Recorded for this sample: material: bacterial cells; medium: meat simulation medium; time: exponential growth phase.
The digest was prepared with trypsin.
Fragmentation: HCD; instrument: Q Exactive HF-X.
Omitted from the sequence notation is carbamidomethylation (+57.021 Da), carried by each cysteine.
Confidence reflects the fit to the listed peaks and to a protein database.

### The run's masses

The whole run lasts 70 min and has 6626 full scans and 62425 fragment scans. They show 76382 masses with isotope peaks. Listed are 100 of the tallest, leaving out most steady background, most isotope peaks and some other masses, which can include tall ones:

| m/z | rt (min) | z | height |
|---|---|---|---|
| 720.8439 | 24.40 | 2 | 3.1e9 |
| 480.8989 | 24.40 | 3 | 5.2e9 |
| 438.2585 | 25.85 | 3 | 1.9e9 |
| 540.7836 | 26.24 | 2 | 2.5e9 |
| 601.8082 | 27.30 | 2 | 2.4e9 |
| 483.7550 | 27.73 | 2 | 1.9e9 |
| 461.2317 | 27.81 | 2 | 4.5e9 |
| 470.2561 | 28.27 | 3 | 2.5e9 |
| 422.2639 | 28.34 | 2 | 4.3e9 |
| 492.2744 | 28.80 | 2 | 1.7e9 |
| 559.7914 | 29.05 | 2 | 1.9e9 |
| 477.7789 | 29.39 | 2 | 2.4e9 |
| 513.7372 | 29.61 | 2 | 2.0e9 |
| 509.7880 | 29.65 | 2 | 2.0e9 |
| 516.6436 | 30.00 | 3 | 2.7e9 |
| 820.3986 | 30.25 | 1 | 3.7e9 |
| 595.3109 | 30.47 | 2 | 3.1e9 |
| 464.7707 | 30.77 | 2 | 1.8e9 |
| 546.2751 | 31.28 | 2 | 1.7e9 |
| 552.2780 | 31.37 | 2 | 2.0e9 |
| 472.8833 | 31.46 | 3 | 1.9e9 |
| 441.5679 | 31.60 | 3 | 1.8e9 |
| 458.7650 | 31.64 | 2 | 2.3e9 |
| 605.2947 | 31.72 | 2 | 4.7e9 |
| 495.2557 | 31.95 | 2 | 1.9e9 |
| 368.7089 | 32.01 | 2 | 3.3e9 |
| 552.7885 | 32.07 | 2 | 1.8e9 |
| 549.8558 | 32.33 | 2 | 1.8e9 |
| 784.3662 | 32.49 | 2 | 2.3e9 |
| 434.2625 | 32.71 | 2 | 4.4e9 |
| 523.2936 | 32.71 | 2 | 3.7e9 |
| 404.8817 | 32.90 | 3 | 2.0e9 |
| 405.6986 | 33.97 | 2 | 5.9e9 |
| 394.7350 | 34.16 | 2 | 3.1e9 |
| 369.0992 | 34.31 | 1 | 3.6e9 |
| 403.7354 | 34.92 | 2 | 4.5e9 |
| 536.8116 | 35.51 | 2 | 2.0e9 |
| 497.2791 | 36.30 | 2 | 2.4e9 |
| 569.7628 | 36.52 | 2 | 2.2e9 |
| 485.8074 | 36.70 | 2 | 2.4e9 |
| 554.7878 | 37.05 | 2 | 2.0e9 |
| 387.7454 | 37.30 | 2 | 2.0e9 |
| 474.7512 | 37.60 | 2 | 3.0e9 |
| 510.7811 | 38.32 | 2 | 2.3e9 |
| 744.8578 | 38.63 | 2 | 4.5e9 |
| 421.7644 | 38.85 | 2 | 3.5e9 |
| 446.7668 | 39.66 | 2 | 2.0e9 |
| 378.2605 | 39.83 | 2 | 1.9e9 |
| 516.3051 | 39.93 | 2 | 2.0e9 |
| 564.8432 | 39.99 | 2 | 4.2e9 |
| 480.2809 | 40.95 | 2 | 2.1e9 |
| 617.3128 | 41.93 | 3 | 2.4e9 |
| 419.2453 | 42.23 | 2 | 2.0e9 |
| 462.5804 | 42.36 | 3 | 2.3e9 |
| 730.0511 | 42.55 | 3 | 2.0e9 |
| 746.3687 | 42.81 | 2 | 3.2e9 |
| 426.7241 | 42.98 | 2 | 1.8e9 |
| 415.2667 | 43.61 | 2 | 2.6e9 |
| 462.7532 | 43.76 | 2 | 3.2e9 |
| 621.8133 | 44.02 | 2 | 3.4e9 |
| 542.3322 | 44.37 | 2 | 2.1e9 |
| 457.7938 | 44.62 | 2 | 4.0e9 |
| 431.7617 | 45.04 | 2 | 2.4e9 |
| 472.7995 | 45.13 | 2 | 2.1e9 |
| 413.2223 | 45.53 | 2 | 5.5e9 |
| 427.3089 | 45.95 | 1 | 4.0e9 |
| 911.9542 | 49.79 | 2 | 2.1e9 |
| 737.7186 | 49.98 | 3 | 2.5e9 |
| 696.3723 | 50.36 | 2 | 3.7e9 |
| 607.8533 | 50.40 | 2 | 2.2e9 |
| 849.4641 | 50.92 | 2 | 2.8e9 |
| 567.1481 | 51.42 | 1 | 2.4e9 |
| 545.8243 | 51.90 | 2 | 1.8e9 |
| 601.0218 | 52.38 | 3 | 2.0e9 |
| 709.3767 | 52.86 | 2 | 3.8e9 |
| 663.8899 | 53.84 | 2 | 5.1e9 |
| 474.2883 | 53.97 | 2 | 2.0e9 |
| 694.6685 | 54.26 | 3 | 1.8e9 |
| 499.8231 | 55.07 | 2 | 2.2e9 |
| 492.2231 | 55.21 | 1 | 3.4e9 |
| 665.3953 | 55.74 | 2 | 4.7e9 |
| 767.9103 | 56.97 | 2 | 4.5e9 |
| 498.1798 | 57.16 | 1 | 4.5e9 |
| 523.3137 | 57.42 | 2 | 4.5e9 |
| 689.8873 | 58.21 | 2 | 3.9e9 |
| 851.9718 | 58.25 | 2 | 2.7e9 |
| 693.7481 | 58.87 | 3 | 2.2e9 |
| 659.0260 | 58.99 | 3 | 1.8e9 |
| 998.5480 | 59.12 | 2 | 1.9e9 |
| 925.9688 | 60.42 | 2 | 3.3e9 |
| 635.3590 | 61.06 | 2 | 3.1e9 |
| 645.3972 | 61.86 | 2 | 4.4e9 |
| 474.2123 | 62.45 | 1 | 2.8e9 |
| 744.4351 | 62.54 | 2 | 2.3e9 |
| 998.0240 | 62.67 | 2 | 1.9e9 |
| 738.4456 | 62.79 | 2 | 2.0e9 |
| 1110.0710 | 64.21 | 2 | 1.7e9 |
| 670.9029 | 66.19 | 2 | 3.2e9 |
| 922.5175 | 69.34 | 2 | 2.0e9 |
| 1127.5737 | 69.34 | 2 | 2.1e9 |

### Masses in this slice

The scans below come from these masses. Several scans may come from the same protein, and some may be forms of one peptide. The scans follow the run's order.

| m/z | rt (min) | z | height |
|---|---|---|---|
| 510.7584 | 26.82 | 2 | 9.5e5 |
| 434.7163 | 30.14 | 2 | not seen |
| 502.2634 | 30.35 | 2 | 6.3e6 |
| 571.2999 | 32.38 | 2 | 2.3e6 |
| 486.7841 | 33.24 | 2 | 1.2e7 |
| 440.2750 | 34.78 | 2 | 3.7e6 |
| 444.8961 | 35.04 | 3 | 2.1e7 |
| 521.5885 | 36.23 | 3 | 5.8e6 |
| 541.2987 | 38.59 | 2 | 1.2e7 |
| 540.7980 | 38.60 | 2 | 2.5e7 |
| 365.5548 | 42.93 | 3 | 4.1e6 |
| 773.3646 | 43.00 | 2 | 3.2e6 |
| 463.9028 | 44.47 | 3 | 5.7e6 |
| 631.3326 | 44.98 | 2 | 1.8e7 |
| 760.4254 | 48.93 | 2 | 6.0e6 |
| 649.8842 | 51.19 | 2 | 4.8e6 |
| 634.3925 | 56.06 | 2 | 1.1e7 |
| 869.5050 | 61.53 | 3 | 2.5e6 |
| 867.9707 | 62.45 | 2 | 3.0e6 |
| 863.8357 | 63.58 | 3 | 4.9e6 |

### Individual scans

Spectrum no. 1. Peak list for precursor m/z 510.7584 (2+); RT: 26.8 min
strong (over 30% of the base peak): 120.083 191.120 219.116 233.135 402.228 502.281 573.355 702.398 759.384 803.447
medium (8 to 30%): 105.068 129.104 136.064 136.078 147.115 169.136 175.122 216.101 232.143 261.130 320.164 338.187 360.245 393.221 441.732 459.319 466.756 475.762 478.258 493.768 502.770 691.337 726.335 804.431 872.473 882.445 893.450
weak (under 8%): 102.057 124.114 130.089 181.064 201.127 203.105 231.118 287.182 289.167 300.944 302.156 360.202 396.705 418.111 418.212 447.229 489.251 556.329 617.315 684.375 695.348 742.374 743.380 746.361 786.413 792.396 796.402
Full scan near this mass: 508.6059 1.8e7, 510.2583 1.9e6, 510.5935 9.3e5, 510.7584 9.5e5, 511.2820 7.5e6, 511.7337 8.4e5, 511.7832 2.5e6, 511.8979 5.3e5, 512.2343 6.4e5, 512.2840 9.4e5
Identified fragments: 175.122 y1, 232.143 y2, 360.202 y3, 759.384 y7, 872.473 y8, 261.130 b2, 233.135 a2, 478.258 precursor-CH4SO(2+), 102.057 imm. E
Rank 1: M[Oxidation]IGENVQGR as its M+1 isotope, probability 0.99
Protein: MurR/RpiR family transcriptional regulator (RAK27_02160, A0AAW9K2C0)

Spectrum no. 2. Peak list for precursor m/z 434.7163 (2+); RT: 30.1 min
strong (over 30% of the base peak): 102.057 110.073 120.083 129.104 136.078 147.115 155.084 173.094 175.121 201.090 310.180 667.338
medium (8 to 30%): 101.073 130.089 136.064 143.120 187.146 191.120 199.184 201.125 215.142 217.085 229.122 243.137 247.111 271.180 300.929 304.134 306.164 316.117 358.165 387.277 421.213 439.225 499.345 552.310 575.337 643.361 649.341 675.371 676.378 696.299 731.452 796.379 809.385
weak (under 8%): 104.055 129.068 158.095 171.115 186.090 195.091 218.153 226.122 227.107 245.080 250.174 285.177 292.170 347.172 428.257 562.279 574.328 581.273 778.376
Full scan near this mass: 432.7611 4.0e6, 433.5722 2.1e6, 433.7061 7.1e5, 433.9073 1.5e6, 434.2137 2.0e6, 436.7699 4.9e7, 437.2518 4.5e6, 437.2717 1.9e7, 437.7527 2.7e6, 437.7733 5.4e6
Identified fragments: 147.115 y1, 310.180 y2, 439.225 y3, 552.310 y4, 667.338 y5, 796.379 y6, 201.090 b2, 316.117 b3, 129.104 y1-H2O, 130.089 y1-NH3, 292.170 y2-H2O, 421.213 y3-H2O, 778.376 y6-H2O, 173.094 a2, 358.165 int. EDL, 102.057 imm. E, 136.078 imm. Y
Rank 1: AEDLEYK as its M+1 isotope, probability 0.99
Protein: Allantoinase (allB, A0AAW9JXF0)

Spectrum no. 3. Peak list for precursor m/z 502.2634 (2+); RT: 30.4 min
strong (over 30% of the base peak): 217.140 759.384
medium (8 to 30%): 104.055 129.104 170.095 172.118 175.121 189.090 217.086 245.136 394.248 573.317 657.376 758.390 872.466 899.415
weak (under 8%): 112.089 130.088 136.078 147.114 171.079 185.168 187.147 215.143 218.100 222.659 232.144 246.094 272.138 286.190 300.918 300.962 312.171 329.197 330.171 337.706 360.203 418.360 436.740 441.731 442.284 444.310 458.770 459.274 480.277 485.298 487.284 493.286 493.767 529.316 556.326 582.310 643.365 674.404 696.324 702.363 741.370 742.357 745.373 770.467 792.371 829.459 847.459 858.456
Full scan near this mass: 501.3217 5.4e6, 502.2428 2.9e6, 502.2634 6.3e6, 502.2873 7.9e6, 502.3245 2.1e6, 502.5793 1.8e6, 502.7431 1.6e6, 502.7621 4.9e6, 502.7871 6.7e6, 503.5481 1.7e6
Identified fragments: 175.121 y1, 232.144 y2, 360.203 y3, 459.274 y4, 573.317 y5, 702.363 y6, 759.384 y7, 872.466 y8, 436.740 y8(2+), 245.136 b2, 741.370 y7-H2O, 742.357 y7-NH3, 217.140 a2, 104.055 imm. M, 112.089 imm. R-NH3
Rank 1: MIGENVQGR, probability 0.90
Protein: MurR/RpiR family transcriptional regulator (RAK27_02160, A0AAW9K2C0)
Further peaks fit a co-eluting peptide: NMDNSIGPR (2+), giving 246.094 b2, 329.197 y3, 442.284 y4, 529.316 y5, 643.365 y6, 758.390 y7

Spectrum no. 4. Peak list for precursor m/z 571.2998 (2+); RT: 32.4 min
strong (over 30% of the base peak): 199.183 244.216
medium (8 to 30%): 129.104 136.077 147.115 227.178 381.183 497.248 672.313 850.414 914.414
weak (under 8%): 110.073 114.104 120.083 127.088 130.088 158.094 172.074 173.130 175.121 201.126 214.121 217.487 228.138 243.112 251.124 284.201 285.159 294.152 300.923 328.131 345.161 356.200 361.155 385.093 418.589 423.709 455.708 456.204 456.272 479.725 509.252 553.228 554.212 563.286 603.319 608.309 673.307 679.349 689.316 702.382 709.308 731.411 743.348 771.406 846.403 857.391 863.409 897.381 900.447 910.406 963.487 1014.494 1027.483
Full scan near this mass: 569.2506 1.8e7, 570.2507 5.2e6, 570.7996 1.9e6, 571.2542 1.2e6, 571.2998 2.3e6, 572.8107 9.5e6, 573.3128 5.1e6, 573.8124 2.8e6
Identified fragments: 147.115 y1, 294.152 y2, 381.183 y3, 509.252 y4, 672.313 y5, 743.348 y6, 857.391 y7, 914.414 y8, 227.178 b2, 284.201 b3, 129.104 y1-H2O, 130.088 y1-NH3, 608.309 y5-CH4SO, 679.349 y6-CH4SO, 850.414 y8-CH4SO, 897.381 y8-NH3, 199.183 a2, 243.112 int. GNA, 285.159 int. LGN, 356.200 int. LGNA, 136.077 imm. Y
Rank 1: LLGNAYQSM[Oxidation]K as its M+1 isotope, probability 0.99
Protein: MurR/RpiR family transcriptional regulator (RAK27_02160, A0AAW9K2C0)

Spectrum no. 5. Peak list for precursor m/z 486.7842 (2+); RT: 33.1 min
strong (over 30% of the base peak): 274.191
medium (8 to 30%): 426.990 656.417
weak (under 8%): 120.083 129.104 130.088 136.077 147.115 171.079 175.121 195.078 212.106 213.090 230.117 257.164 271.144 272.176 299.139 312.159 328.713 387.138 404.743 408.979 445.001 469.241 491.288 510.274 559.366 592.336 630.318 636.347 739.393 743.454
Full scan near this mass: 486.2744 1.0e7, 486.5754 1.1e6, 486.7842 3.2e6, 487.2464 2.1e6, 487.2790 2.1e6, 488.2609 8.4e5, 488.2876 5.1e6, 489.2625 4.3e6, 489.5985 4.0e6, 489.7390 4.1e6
Identified fragments: 175.121 y1, 559.366 y5, 656.417 y6, 328.713 y6(2+), 743.454 y7, 230.117 b3, 212.106 b3-H2O, 299.139 b4-H2O
Rank 1: AGTSPATVIR, probability 0.90
Protein: MurR/RpiR family transcriptional regulator (RAK27_02160, A0AAW9K2C0)

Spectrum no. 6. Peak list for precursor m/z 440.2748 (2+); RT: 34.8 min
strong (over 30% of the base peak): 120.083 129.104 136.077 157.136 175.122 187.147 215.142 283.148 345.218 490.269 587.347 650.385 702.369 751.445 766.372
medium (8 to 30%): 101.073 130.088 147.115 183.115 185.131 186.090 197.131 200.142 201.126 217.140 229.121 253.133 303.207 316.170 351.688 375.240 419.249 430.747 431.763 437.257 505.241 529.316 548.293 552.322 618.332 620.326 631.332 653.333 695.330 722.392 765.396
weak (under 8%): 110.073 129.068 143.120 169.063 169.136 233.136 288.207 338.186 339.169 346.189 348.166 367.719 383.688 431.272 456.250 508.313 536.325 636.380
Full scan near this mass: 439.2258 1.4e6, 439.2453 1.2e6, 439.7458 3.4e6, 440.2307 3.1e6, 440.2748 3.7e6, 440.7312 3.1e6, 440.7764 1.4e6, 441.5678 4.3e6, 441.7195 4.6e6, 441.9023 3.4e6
Identified fragments: 147.115 y1, 303.207 y3, 650.385 y6, 751.445 y7, 130.088 y1-NH3, 431.763 precursor-NH3(2+), 120.083 imm. F
Rank 1: KTSFLGVK, probability 0.98
Protein: Alpha/beta hydrolase (RAK27_06910, A0AAW9JP28)

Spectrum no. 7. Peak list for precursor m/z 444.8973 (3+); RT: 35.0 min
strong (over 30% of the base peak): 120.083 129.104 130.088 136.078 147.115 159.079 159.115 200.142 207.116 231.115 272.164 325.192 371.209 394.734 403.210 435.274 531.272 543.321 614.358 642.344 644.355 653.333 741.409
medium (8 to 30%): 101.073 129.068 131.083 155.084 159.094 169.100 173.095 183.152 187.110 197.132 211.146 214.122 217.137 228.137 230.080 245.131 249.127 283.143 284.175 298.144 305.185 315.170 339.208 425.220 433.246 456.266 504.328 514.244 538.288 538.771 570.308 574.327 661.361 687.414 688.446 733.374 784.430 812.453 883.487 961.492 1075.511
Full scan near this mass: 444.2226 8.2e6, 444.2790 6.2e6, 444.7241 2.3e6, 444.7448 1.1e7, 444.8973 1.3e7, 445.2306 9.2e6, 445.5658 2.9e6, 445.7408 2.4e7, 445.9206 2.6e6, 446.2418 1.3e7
Identified fragments: 147.115 y1, 433.246 y4, 570.308 y5, 733.374 y6, 961.492 y8, 159.079 b2, 129.104 y1-H2O, 130.088 y1-NH3, 131.083 a2, 136.078 imm. Y
Rank 1: ASVNDLYHNATK, probability 0.99
Protein: VOC family protein (RAK27_03260, A0AAW9JY88)
Further peaks fit a co-eluting peptide: FPLQGNGR (2+), giving 245.131 b2, 403.210 y4, 531.272 y5, 644.355 y6, 741.409 y7

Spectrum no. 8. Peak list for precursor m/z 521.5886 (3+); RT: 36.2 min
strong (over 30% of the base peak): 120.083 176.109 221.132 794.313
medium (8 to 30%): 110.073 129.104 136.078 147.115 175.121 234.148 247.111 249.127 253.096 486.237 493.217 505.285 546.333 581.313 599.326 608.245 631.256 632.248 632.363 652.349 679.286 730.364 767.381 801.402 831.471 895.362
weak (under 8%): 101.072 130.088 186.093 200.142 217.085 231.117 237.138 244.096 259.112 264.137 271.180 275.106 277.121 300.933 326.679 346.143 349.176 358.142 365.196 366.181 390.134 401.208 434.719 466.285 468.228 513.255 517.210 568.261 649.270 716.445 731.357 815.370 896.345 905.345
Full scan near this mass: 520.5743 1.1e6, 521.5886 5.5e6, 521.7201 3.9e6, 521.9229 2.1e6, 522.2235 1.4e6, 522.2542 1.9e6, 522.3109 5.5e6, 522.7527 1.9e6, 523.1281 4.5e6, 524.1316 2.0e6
Identified fragments: 147.115 y1, 234.148 y2, 349.176 y3, 486.237 y4, 599.326 y5, 730.364 y6, 801.402 y7, 401.208 y7(2+), 649.270 b5, 129.104 y1-H2O, 130.088 y1-NH3, 468.228 y4-H2O, 581.313 y5-H2O, 275.106 b2-NH3, 390.134 b3-NH3, 517.210 b4-H2O, 631.256 b5-H2O, 101.072 a1, 264.137 a2, 358.142 int. DQN, 366.181 int. IHD, 110.073 imm. H, 136.078 imm. Y
Rank 1: QYDQNIAMIHDSK, probability 0.99
Protein: MurR/RpiR family transcriptional regulator (RAK27_02160, A0AAW9K2C0)

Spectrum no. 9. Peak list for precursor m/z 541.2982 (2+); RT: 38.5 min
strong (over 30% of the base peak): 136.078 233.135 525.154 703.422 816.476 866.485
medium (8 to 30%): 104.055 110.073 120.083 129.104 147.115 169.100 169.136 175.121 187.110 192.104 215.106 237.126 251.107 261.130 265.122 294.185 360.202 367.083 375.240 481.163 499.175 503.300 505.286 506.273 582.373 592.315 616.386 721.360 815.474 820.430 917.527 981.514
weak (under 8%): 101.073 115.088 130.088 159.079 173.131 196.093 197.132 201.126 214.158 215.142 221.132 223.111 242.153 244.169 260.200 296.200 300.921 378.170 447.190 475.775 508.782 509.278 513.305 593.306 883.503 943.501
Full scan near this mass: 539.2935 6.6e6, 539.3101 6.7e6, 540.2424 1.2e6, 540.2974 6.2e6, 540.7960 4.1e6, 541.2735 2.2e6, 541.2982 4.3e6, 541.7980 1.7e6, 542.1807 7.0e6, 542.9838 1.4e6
Identified fragments: 175.121 y1, 375.240 y3, 503.300 y4, 616.386 y5, 703.422 y6, 866.485 y7, 981.514 y8, 215.106 b2, 378.170 b3, 447.190 b4-H2O, 187.110 a2, 101.073 imm. Q, 136.078 imm. Y
Rank 1: VDYSIQTVR as its M+1 isotope, probability 0.99
Protein: MurR/RpiR family transcriptional regulator (RAK27_02160, A0AAW9K2C0)

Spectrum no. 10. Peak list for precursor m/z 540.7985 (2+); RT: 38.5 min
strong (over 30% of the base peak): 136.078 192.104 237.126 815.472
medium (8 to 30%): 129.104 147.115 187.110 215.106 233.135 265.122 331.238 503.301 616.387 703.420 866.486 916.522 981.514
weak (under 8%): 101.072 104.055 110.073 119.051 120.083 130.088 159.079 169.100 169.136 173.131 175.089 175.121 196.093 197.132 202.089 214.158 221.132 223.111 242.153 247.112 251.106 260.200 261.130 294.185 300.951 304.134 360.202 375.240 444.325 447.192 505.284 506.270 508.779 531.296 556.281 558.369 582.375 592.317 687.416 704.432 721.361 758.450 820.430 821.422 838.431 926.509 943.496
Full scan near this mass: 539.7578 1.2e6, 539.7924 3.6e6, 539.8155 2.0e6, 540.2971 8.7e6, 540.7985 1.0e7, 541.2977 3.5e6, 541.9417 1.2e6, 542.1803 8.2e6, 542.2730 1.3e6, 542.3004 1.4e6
Identified fragments: 175.121 y1, 375.240 y3, 503.301 y4, 616.387 y5, 703.420 y6, 866.486 y7, 981.514 y8, 215.106 b2, 447.192 b4-H2O, 187.110 a2, 101.072 imm. Q, 136.078 imm. Y
Rank 1: VDYSIQTVR, probability 0.90
Protein: MurR/RpiR family transcriptional regulator (RAK27_02160, A0AAW9K2C0)
Further peaks fit a co-eluting peptide: YTGAENLALK (2+), giving 147.115 y1, 260.200 y2, 265.122 b2, 331.238 y3, 444.325 y4, 558.369 y5, 687.416 y6, 758.450 y7, 815.472 y8, 916.522 y9

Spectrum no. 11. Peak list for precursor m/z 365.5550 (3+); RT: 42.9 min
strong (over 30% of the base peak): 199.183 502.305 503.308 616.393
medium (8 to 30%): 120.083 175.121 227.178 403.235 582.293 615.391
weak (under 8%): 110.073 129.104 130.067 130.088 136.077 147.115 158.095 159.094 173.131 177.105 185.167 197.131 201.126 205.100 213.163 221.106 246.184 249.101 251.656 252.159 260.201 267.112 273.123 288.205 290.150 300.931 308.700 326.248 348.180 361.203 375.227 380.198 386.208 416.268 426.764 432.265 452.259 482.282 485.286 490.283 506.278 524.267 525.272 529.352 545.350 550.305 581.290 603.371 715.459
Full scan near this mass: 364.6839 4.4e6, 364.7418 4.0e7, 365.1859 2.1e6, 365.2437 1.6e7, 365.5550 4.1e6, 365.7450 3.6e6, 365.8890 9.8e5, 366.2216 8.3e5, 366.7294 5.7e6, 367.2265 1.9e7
Identified fragments: 147.115 y1, 246.184 y2, 432.265 y3, 545.350 y4, 616.393 y5, 308.700 y5(2+), 715.459 y6, 426.764 y7(2+), 380.198 b3, 550.305 b5, 129.104 y1-H2O, 130.088 y1-NH3, 482.282 y8-H2O(2+), 110.073 imm. H, 159.094 imm. W
Rank 1: IEHVAIWVK, probability 0.90
Protein: VOC family protein (RAK27_03260, A0AAW9JY88)

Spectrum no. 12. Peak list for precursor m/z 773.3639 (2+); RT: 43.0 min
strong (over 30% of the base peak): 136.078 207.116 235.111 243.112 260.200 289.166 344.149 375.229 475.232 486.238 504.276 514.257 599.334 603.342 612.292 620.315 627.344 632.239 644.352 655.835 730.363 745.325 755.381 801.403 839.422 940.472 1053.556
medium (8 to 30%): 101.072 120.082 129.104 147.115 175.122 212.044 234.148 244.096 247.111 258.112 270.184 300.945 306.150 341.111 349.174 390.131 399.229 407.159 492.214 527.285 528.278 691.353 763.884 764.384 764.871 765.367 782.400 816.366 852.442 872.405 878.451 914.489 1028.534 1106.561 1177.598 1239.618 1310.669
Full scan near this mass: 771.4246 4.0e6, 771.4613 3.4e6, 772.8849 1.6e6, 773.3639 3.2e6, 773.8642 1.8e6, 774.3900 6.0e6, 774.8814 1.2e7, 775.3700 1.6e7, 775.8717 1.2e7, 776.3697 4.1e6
Compared with scan 8, the neutral mass is about 17.03 Da lighter. Shared peaks include scan 8's y1, y2, y3, y4, y6 and y7. Shifted by that mass: scan 8's b5 to 632.239.
Identified fragments: 147.115 y1, 234.148 y2, 349.174 y3, 486.238 y4, 730.363 y6, 801.403 y7, 914.489 y8, 1028.534 y9, 390.131 b3, 632.239 b5, 745.325 b6, 816.366 b7, 129.104 y1-H2O, 247.111 a2, 407.159 int. YDQ, 101.072 imm. Q, 136.078 imm. Y
Rank 1: [Gln->pyro-Glu]-QYDQNIAMIHDSK, probability 0.99
Protein: MurR/RpiR family transcriptional regulator (RAK27_02160, A0AAW9K2C0)

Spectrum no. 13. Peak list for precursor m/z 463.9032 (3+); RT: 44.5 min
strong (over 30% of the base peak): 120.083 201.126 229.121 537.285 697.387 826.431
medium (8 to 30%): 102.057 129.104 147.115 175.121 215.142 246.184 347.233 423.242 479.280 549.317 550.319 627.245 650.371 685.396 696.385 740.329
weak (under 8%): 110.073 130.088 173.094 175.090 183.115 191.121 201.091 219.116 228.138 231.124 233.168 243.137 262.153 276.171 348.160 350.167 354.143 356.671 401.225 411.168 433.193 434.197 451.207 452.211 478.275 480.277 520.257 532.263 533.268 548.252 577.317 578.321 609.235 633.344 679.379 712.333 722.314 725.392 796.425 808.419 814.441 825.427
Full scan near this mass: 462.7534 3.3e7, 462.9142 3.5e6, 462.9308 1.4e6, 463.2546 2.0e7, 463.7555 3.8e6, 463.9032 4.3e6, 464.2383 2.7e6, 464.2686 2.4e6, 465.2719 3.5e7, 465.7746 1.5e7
Identified fragments: 175.121 y1, 276.171 y2, 423.242 y3, 537.285 y4, 650.371 y5, 354.143 b3, 411.168 b4, 627.245 b6, 740.329 b7, 520.257 y4-NH3, 633.344 y5-NH3, 609.235 b6-H2O, 722.314 b7-H2O, 712.333 a7, 102.057 imm. E, 110.073 imm. H, 120.083 imm. F
Rank 1: SEHGTDILNFTR, probability 0.99
Protein: Alpha/beta hydrolase (RAK27_06910, A0AAW9JP28)
Further peaks fit a co-eluting peptide: VEFAMTVK (2+), giving 147.115 y1, 229.121 b2, 246.184 y2, 347.233 y3, 478.275 y4, 549.317 y5, 696.385 y6, 825.427 y7

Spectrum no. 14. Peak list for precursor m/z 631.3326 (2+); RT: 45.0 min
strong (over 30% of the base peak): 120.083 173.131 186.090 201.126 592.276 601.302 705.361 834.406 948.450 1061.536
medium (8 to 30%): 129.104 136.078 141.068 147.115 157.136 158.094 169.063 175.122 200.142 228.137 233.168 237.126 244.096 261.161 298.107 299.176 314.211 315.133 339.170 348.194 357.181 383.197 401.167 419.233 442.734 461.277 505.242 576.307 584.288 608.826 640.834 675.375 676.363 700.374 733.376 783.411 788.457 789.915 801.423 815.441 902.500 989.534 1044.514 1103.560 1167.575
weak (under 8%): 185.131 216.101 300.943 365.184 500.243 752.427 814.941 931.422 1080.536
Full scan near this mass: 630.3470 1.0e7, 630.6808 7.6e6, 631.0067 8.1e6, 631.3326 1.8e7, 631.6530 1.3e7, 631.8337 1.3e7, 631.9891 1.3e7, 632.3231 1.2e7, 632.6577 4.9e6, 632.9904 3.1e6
Identified fragments: 175.122 y1, 505.242 y4, 592.276 y5, 705.361 y6, 834.406 y7, 948.450 y8, 1061.536 y9, 201.126 b2, 314.211 b3, 158.094 y1-NH3, 931.422 y8-NH3, 1044.514 y9-NH3, 173.131 a2, 339.170 int. INE-H2O, 357.181 int. INE
Rank 1: SIINELSNSER, probability 0.99
Protein: MurR/RpiR family transcriptional regulator (RAK27_02160, A0AAW9K2C0)
Further peaks fit a co-eluting peptide: TRDIDVTTSNLVDISNK (3+), giving 147.115 y1, 261.161 y2, 348.194 y3, 461.277 y4, 576.307 y5, 601.302 b5, 675.375 y6, 700.374 b6, 788.457 y7, 801.423 b7, 902.500 y8, 989.534 y9

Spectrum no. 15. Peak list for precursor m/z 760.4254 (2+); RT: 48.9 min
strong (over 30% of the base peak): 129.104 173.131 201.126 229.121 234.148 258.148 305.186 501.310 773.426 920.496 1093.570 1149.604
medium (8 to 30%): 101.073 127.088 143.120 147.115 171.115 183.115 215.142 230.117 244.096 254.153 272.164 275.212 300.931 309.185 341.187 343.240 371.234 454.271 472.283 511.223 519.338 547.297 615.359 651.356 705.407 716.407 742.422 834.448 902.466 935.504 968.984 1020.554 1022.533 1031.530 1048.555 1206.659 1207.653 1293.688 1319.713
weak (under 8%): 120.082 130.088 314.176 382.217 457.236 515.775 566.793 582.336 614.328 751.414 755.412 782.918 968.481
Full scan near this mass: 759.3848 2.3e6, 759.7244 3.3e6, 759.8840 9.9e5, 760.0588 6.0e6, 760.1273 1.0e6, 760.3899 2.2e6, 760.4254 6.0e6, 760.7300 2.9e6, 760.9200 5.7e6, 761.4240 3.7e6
Identified fragments: 147.115 y1, 234.148 y2, 305.186 y3, 501.310 y5, 615.359 y6, 716.407 y7, 773.426 y8, 920.496 y9, 1048.555 y10, 1149.604 y11, 1319.713 y13, 201.126 b2, 258.148 b3, 371.234 b4, 472.283 b5, 129.104 y1-H2O, 130.088 y1-NH3, 755.412 y8-H2O, 1031.530 y10-NH3, 515.775 y10-H2O(2+), 566.793 y11-NH3(2+), 651.356 y13-H2O(2+), 183.115 b2-H2O, 454.271 b5-H2O, 582.336 b6-H2O, 173.131 a2, 343.240 a4, 751.414 precursor-H2O(2+), 143.120 int. IG-CO, 171.115 int. IG, 215.142 int. LT, 230.117 int. TQ, 254.153 int. GLT-H2O, 272.164 int. GLT, 101.073 imm. Q, 120.082 imm. F
Rank 1: SIGLTQFGTNPVASK, probability 0.90
Protein: MurR/RpiR family transcriptional regulator (RAK27_02160, A0AAW9K2C0)

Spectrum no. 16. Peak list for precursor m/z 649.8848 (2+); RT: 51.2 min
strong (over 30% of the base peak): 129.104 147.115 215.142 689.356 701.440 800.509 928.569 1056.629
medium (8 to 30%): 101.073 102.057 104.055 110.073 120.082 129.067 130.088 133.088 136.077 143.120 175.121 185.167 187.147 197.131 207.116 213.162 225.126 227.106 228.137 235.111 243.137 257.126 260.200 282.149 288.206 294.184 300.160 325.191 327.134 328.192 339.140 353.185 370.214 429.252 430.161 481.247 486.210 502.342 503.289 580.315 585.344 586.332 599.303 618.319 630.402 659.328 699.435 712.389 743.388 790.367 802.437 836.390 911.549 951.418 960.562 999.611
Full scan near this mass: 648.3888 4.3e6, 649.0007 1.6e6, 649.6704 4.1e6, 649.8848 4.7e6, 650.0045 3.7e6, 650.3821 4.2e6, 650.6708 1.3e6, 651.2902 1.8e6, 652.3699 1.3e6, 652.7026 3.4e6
Identified fragments: 175.121 y1, 288.206 y2, 502.342 y4, 630.402 y5, 701.440 y6, 800.509 y7, 928.569 y8, 999.611 y9, 1056.629 y10, 243.137 b2, 300.160 b3, 911.549 y8-NH3, 225.126 b2-H2O, 282.149 b3-H2O, 353.185 b4-H2O, 481.247 b5-H2O, 580.315 b6-H2O, 102.057 a1, 215.142 a2, 129.067 int. GA, 228.137 int. QV, 257.126 int. GAQ, 370.214 int. IGAQ, 101.073 imm. Q
Rank 1: EIGAQVAQTILR, probability 0.99
Protein: Allantoinase (allB, A0AAW9JXF0)

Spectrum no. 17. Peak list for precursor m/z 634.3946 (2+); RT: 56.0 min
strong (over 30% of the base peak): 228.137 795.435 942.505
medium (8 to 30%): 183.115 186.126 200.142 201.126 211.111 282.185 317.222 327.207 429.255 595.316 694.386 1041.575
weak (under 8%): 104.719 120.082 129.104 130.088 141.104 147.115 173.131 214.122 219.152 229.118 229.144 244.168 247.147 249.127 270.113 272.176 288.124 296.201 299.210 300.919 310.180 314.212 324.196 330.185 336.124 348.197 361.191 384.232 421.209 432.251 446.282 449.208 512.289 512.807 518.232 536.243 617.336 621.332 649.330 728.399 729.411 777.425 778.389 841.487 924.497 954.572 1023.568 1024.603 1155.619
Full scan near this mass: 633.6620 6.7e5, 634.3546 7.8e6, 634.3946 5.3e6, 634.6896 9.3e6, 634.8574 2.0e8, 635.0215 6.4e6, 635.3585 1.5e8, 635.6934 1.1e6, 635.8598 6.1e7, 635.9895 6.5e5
Identified fragments: 147.115 y1, 244.168 y2, 728.399 y7, 841.487 y8, 954.572 y9, 201.126 b2, 314.212 b3, 129.104 y1-H2O, 130.088 y1-NH3, 183.115 b2-H2O, 296.201 b3-H2O, 173.131 a2
Rank 1: SLILIGANLEPK, probability 0.90
Protein: Alpha/beta hydrolase (RAK27_06910, A0AAW9JP28)

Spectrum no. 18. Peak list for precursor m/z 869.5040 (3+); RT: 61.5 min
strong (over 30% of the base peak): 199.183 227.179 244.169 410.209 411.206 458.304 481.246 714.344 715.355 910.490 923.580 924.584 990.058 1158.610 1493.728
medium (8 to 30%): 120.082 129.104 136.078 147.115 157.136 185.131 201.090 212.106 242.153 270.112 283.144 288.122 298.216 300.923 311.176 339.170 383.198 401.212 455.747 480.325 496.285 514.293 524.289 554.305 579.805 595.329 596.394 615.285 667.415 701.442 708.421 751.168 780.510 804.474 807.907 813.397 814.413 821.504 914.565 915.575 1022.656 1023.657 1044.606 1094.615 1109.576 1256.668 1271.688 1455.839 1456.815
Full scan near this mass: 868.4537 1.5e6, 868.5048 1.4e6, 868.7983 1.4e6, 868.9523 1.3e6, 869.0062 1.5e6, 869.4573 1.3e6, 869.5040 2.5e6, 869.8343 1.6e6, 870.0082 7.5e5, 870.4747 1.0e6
Identified fragments: 147.115 y1, 1158.610 y10, 579.805 y10(2+), 1271.688 y11, 1455.839 y13, 990.058 y18(2+), 227.179 b2, 298.216 b3, 514.293 b5, 129.104 y1-H2O, 1094.615 y10-CH4SO, 496.285 b5-H2O, 199.183 a2, 270.112 int. AES-H2O, 283.144 int. PNA, 288.122 int. AES, 411.206 int. PNAQ, 524.289 int. PNAQL, 595.329 int. PNAQLA, 120.082 imm. F
Rank 1: LIAESIPNAQLAIIPAADHFLIM[Oxidation]K as its M+1 isotope, probability 0.90
Protein: Alpha/beta hydrolase (RAK27_06910, A0AAW9JP28)

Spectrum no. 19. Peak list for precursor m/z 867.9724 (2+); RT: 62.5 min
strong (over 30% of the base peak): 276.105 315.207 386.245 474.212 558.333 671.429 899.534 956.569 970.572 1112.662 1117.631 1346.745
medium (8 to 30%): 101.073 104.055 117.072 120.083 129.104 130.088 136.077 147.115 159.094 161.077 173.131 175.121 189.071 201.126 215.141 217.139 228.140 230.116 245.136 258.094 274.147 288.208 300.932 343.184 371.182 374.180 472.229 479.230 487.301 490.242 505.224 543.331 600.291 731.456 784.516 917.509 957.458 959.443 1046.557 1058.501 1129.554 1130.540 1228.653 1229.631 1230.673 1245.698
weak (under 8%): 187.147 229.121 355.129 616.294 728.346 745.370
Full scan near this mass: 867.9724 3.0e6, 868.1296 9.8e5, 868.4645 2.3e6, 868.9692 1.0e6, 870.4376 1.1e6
Identified fragments: 147.115 y1, 315.207 y3, 386.245 y4, 487.301 y5, 558.333 y6, 899.534 y9, 970.572 y10, 1117.631 y11, 1245.698 y12, 1346.745 y13, 189.071 b2, 276.105 b3, 490.242 b5, 129.104 y1-H2O, 130.088 y1-NH3, 201.126 y2-NH3, 258.094 b3-H2O, 371.182 b4-H2O, 472.229 b5-H2O, 600.291 b6-H2O, 161.077 a2, 187.147 int. LT-CO, 215.141 int. LT, 229.121 int. DI, 230.116 int. TQ, 101.073 imm. Q, 104.055 imm. M, 120.083 imm. F
Rank 1: GMSLTQFADIIATAPAK, probability 0.99
Protein: Allantoinase (allB, A0AAW9JXF0)

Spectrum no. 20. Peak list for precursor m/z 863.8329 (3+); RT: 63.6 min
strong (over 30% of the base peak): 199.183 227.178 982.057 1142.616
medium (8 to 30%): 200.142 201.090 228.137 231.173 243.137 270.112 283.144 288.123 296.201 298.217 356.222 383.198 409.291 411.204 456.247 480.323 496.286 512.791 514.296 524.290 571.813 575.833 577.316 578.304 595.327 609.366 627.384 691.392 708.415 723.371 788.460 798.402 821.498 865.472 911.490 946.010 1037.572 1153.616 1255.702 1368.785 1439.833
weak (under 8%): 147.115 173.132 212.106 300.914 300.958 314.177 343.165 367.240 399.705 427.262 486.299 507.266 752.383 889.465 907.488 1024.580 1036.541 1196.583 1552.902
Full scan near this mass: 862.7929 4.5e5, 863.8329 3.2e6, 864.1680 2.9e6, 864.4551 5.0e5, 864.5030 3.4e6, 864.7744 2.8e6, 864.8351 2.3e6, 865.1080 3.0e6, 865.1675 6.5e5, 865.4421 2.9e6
Identified fragments: 147.115 y1, 788.460 y6, 1142.616 y10, 571.813 y10(2+), 1255.702 y11, 1368.785 y12, 1439.833 y13, 1552.902 y14, 982.057 y18(2+), 227.178 b2, 298.217 b3, 427.262 b4, 514.296 b5, 627.384 b6, 1037.572 b10, 496.286 b5-H2O, 609.366 b6-H2O, 199.183 a2, 486.299 a5, 201.090 int. AE, 212.106 int. PN, 270.112 int. AES-H2O, 283.144 int. PNA, 288.123 int. AES, 314.177 int. IAE, 411.204 int. PNAQ, 524.290 int. PNAQL, 595.327 int. PNAQLA
Rank 1: LIAESIPNAQLAIIPAADHFLIMK, probability 0.99
Protein: Alpha/beta hydrolase (RAK27_06910, A0AAW9JP28)

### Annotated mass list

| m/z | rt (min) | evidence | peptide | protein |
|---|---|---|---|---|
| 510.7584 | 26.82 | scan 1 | M[Oxidation]IGENVQGR as its M+1 isotope | MurR/RpiR family transcriptional regulator (A0AAW9K2C0) |
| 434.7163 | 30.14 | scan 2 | AEDLEYK as its M+1 isotope | allB |
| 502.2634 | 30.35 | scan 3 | MIGENVQGR | MurR/RpiR family transcriptional regulator (A0AAW9K2C0) |
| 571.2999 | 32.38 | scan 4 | LLGNAYQSM[Oxidation]K as its M+1 isotope | MurR/RpiR family transcriptional regulator (A0AAW9K2C0) |
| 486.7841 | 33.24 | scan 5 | AGTSPATVIR | MurR/RpiR family transcriptional regulator (A0AAW9K2C0) |
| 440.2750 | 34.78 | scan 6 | KTSFLGVK | Alpha/beta hydrolase (A0AAW9JP28) |
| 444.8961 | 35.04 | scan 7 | ASVNDLYHNATK | VOC family protein (A0AAW9JY88) |
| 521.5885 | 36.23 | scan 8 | QYDQNIAMIHDSK | MurR/RpiR family transcriptional regulator (A0AAW9K2C0) |
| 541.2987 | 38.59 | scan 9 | VDYSIQTVR as its M+1 isotope | MurR/RpiR family transcriptional regulator (A0AAW9K2C0) |
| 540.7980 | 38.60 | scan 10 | VDYSIQTVR | MurR/RpiR family transcriptional regulator (A0AAW9K2C0) |
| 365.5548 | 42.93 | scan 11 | IEHVAIWVK | VOC family protein (A0AAW9JY88) |
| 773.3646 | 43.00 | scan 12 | [Gln->pyro-Glu]-QYDQNIAMIHDSK | MurR/RpiR family transcriptional regulator (A0AAW9K2C0) |
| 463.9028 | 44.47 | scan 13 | SEHGTDILNFTR | Alpha/beta hydrolase (A0AAW9JP28) |
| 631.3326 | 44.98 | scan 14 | SIINELSNSER | MurR/RpiR family transcriptional regulator (A0AAW9K2C0) |
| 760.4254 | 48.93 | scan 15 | SIGLTQFGTNPVASK | MurR/RpiR family transcriptional regulator (A0AAW9K2C0) |
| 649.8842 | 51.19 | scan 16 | EIGAQVAQTILR | allB |
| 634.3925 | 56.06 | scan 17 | SLILIGANLEPK | Alpha/beta hydrolase (A0AAW9JP28) |
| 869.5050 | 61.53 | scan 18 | LIAESIPNAQLAIIPAADHFLIM[Oxidation]K as its M+1 isotope | Alpha/beta hydrolase (A0AAW9JP28) |
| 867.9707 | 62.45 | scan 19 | GMSLTQFADIIATAPAK | allB |
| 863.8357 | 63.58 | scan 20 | LIAESIPNAQLAIIPAADHFLIMK | Alpha/beta hydrolase (A0AAW9JP28) |

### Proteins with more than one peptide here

- Scans 1, 3, 4, 5, 8, 9, 10, 12, 14 and 15: 7 peptides of MurR/RpiR family transcriptional regulator (RAK27_02160, A0AAW9K2C0). These scans cover residues 1-9, 12-22, 47-56, 101-110, 208-231 and 263-275 of its 283 residues.
- Scans 2, 16 and 19: 3 peptides of Allantoinase (allB, A0AAW9JXF0). These scans cover residues 359-375, 406-412 and 422-433 of its 455 residues.
- Scans 6, 13, 17, 18 and 20: 4 peptides of Alpha/beta hydrolase (RAK27_06910, A0AAW9JP28). These scans cover residues 61-72, 114-125, 129-136 and 197-220 of its 245 residues.
- Scans 7 and 11: 2 peptides of VOC family protein (RAK27_03260, A0AAW9JY88). These scans cover residues 3-11 and 26-37 of its 126 residues.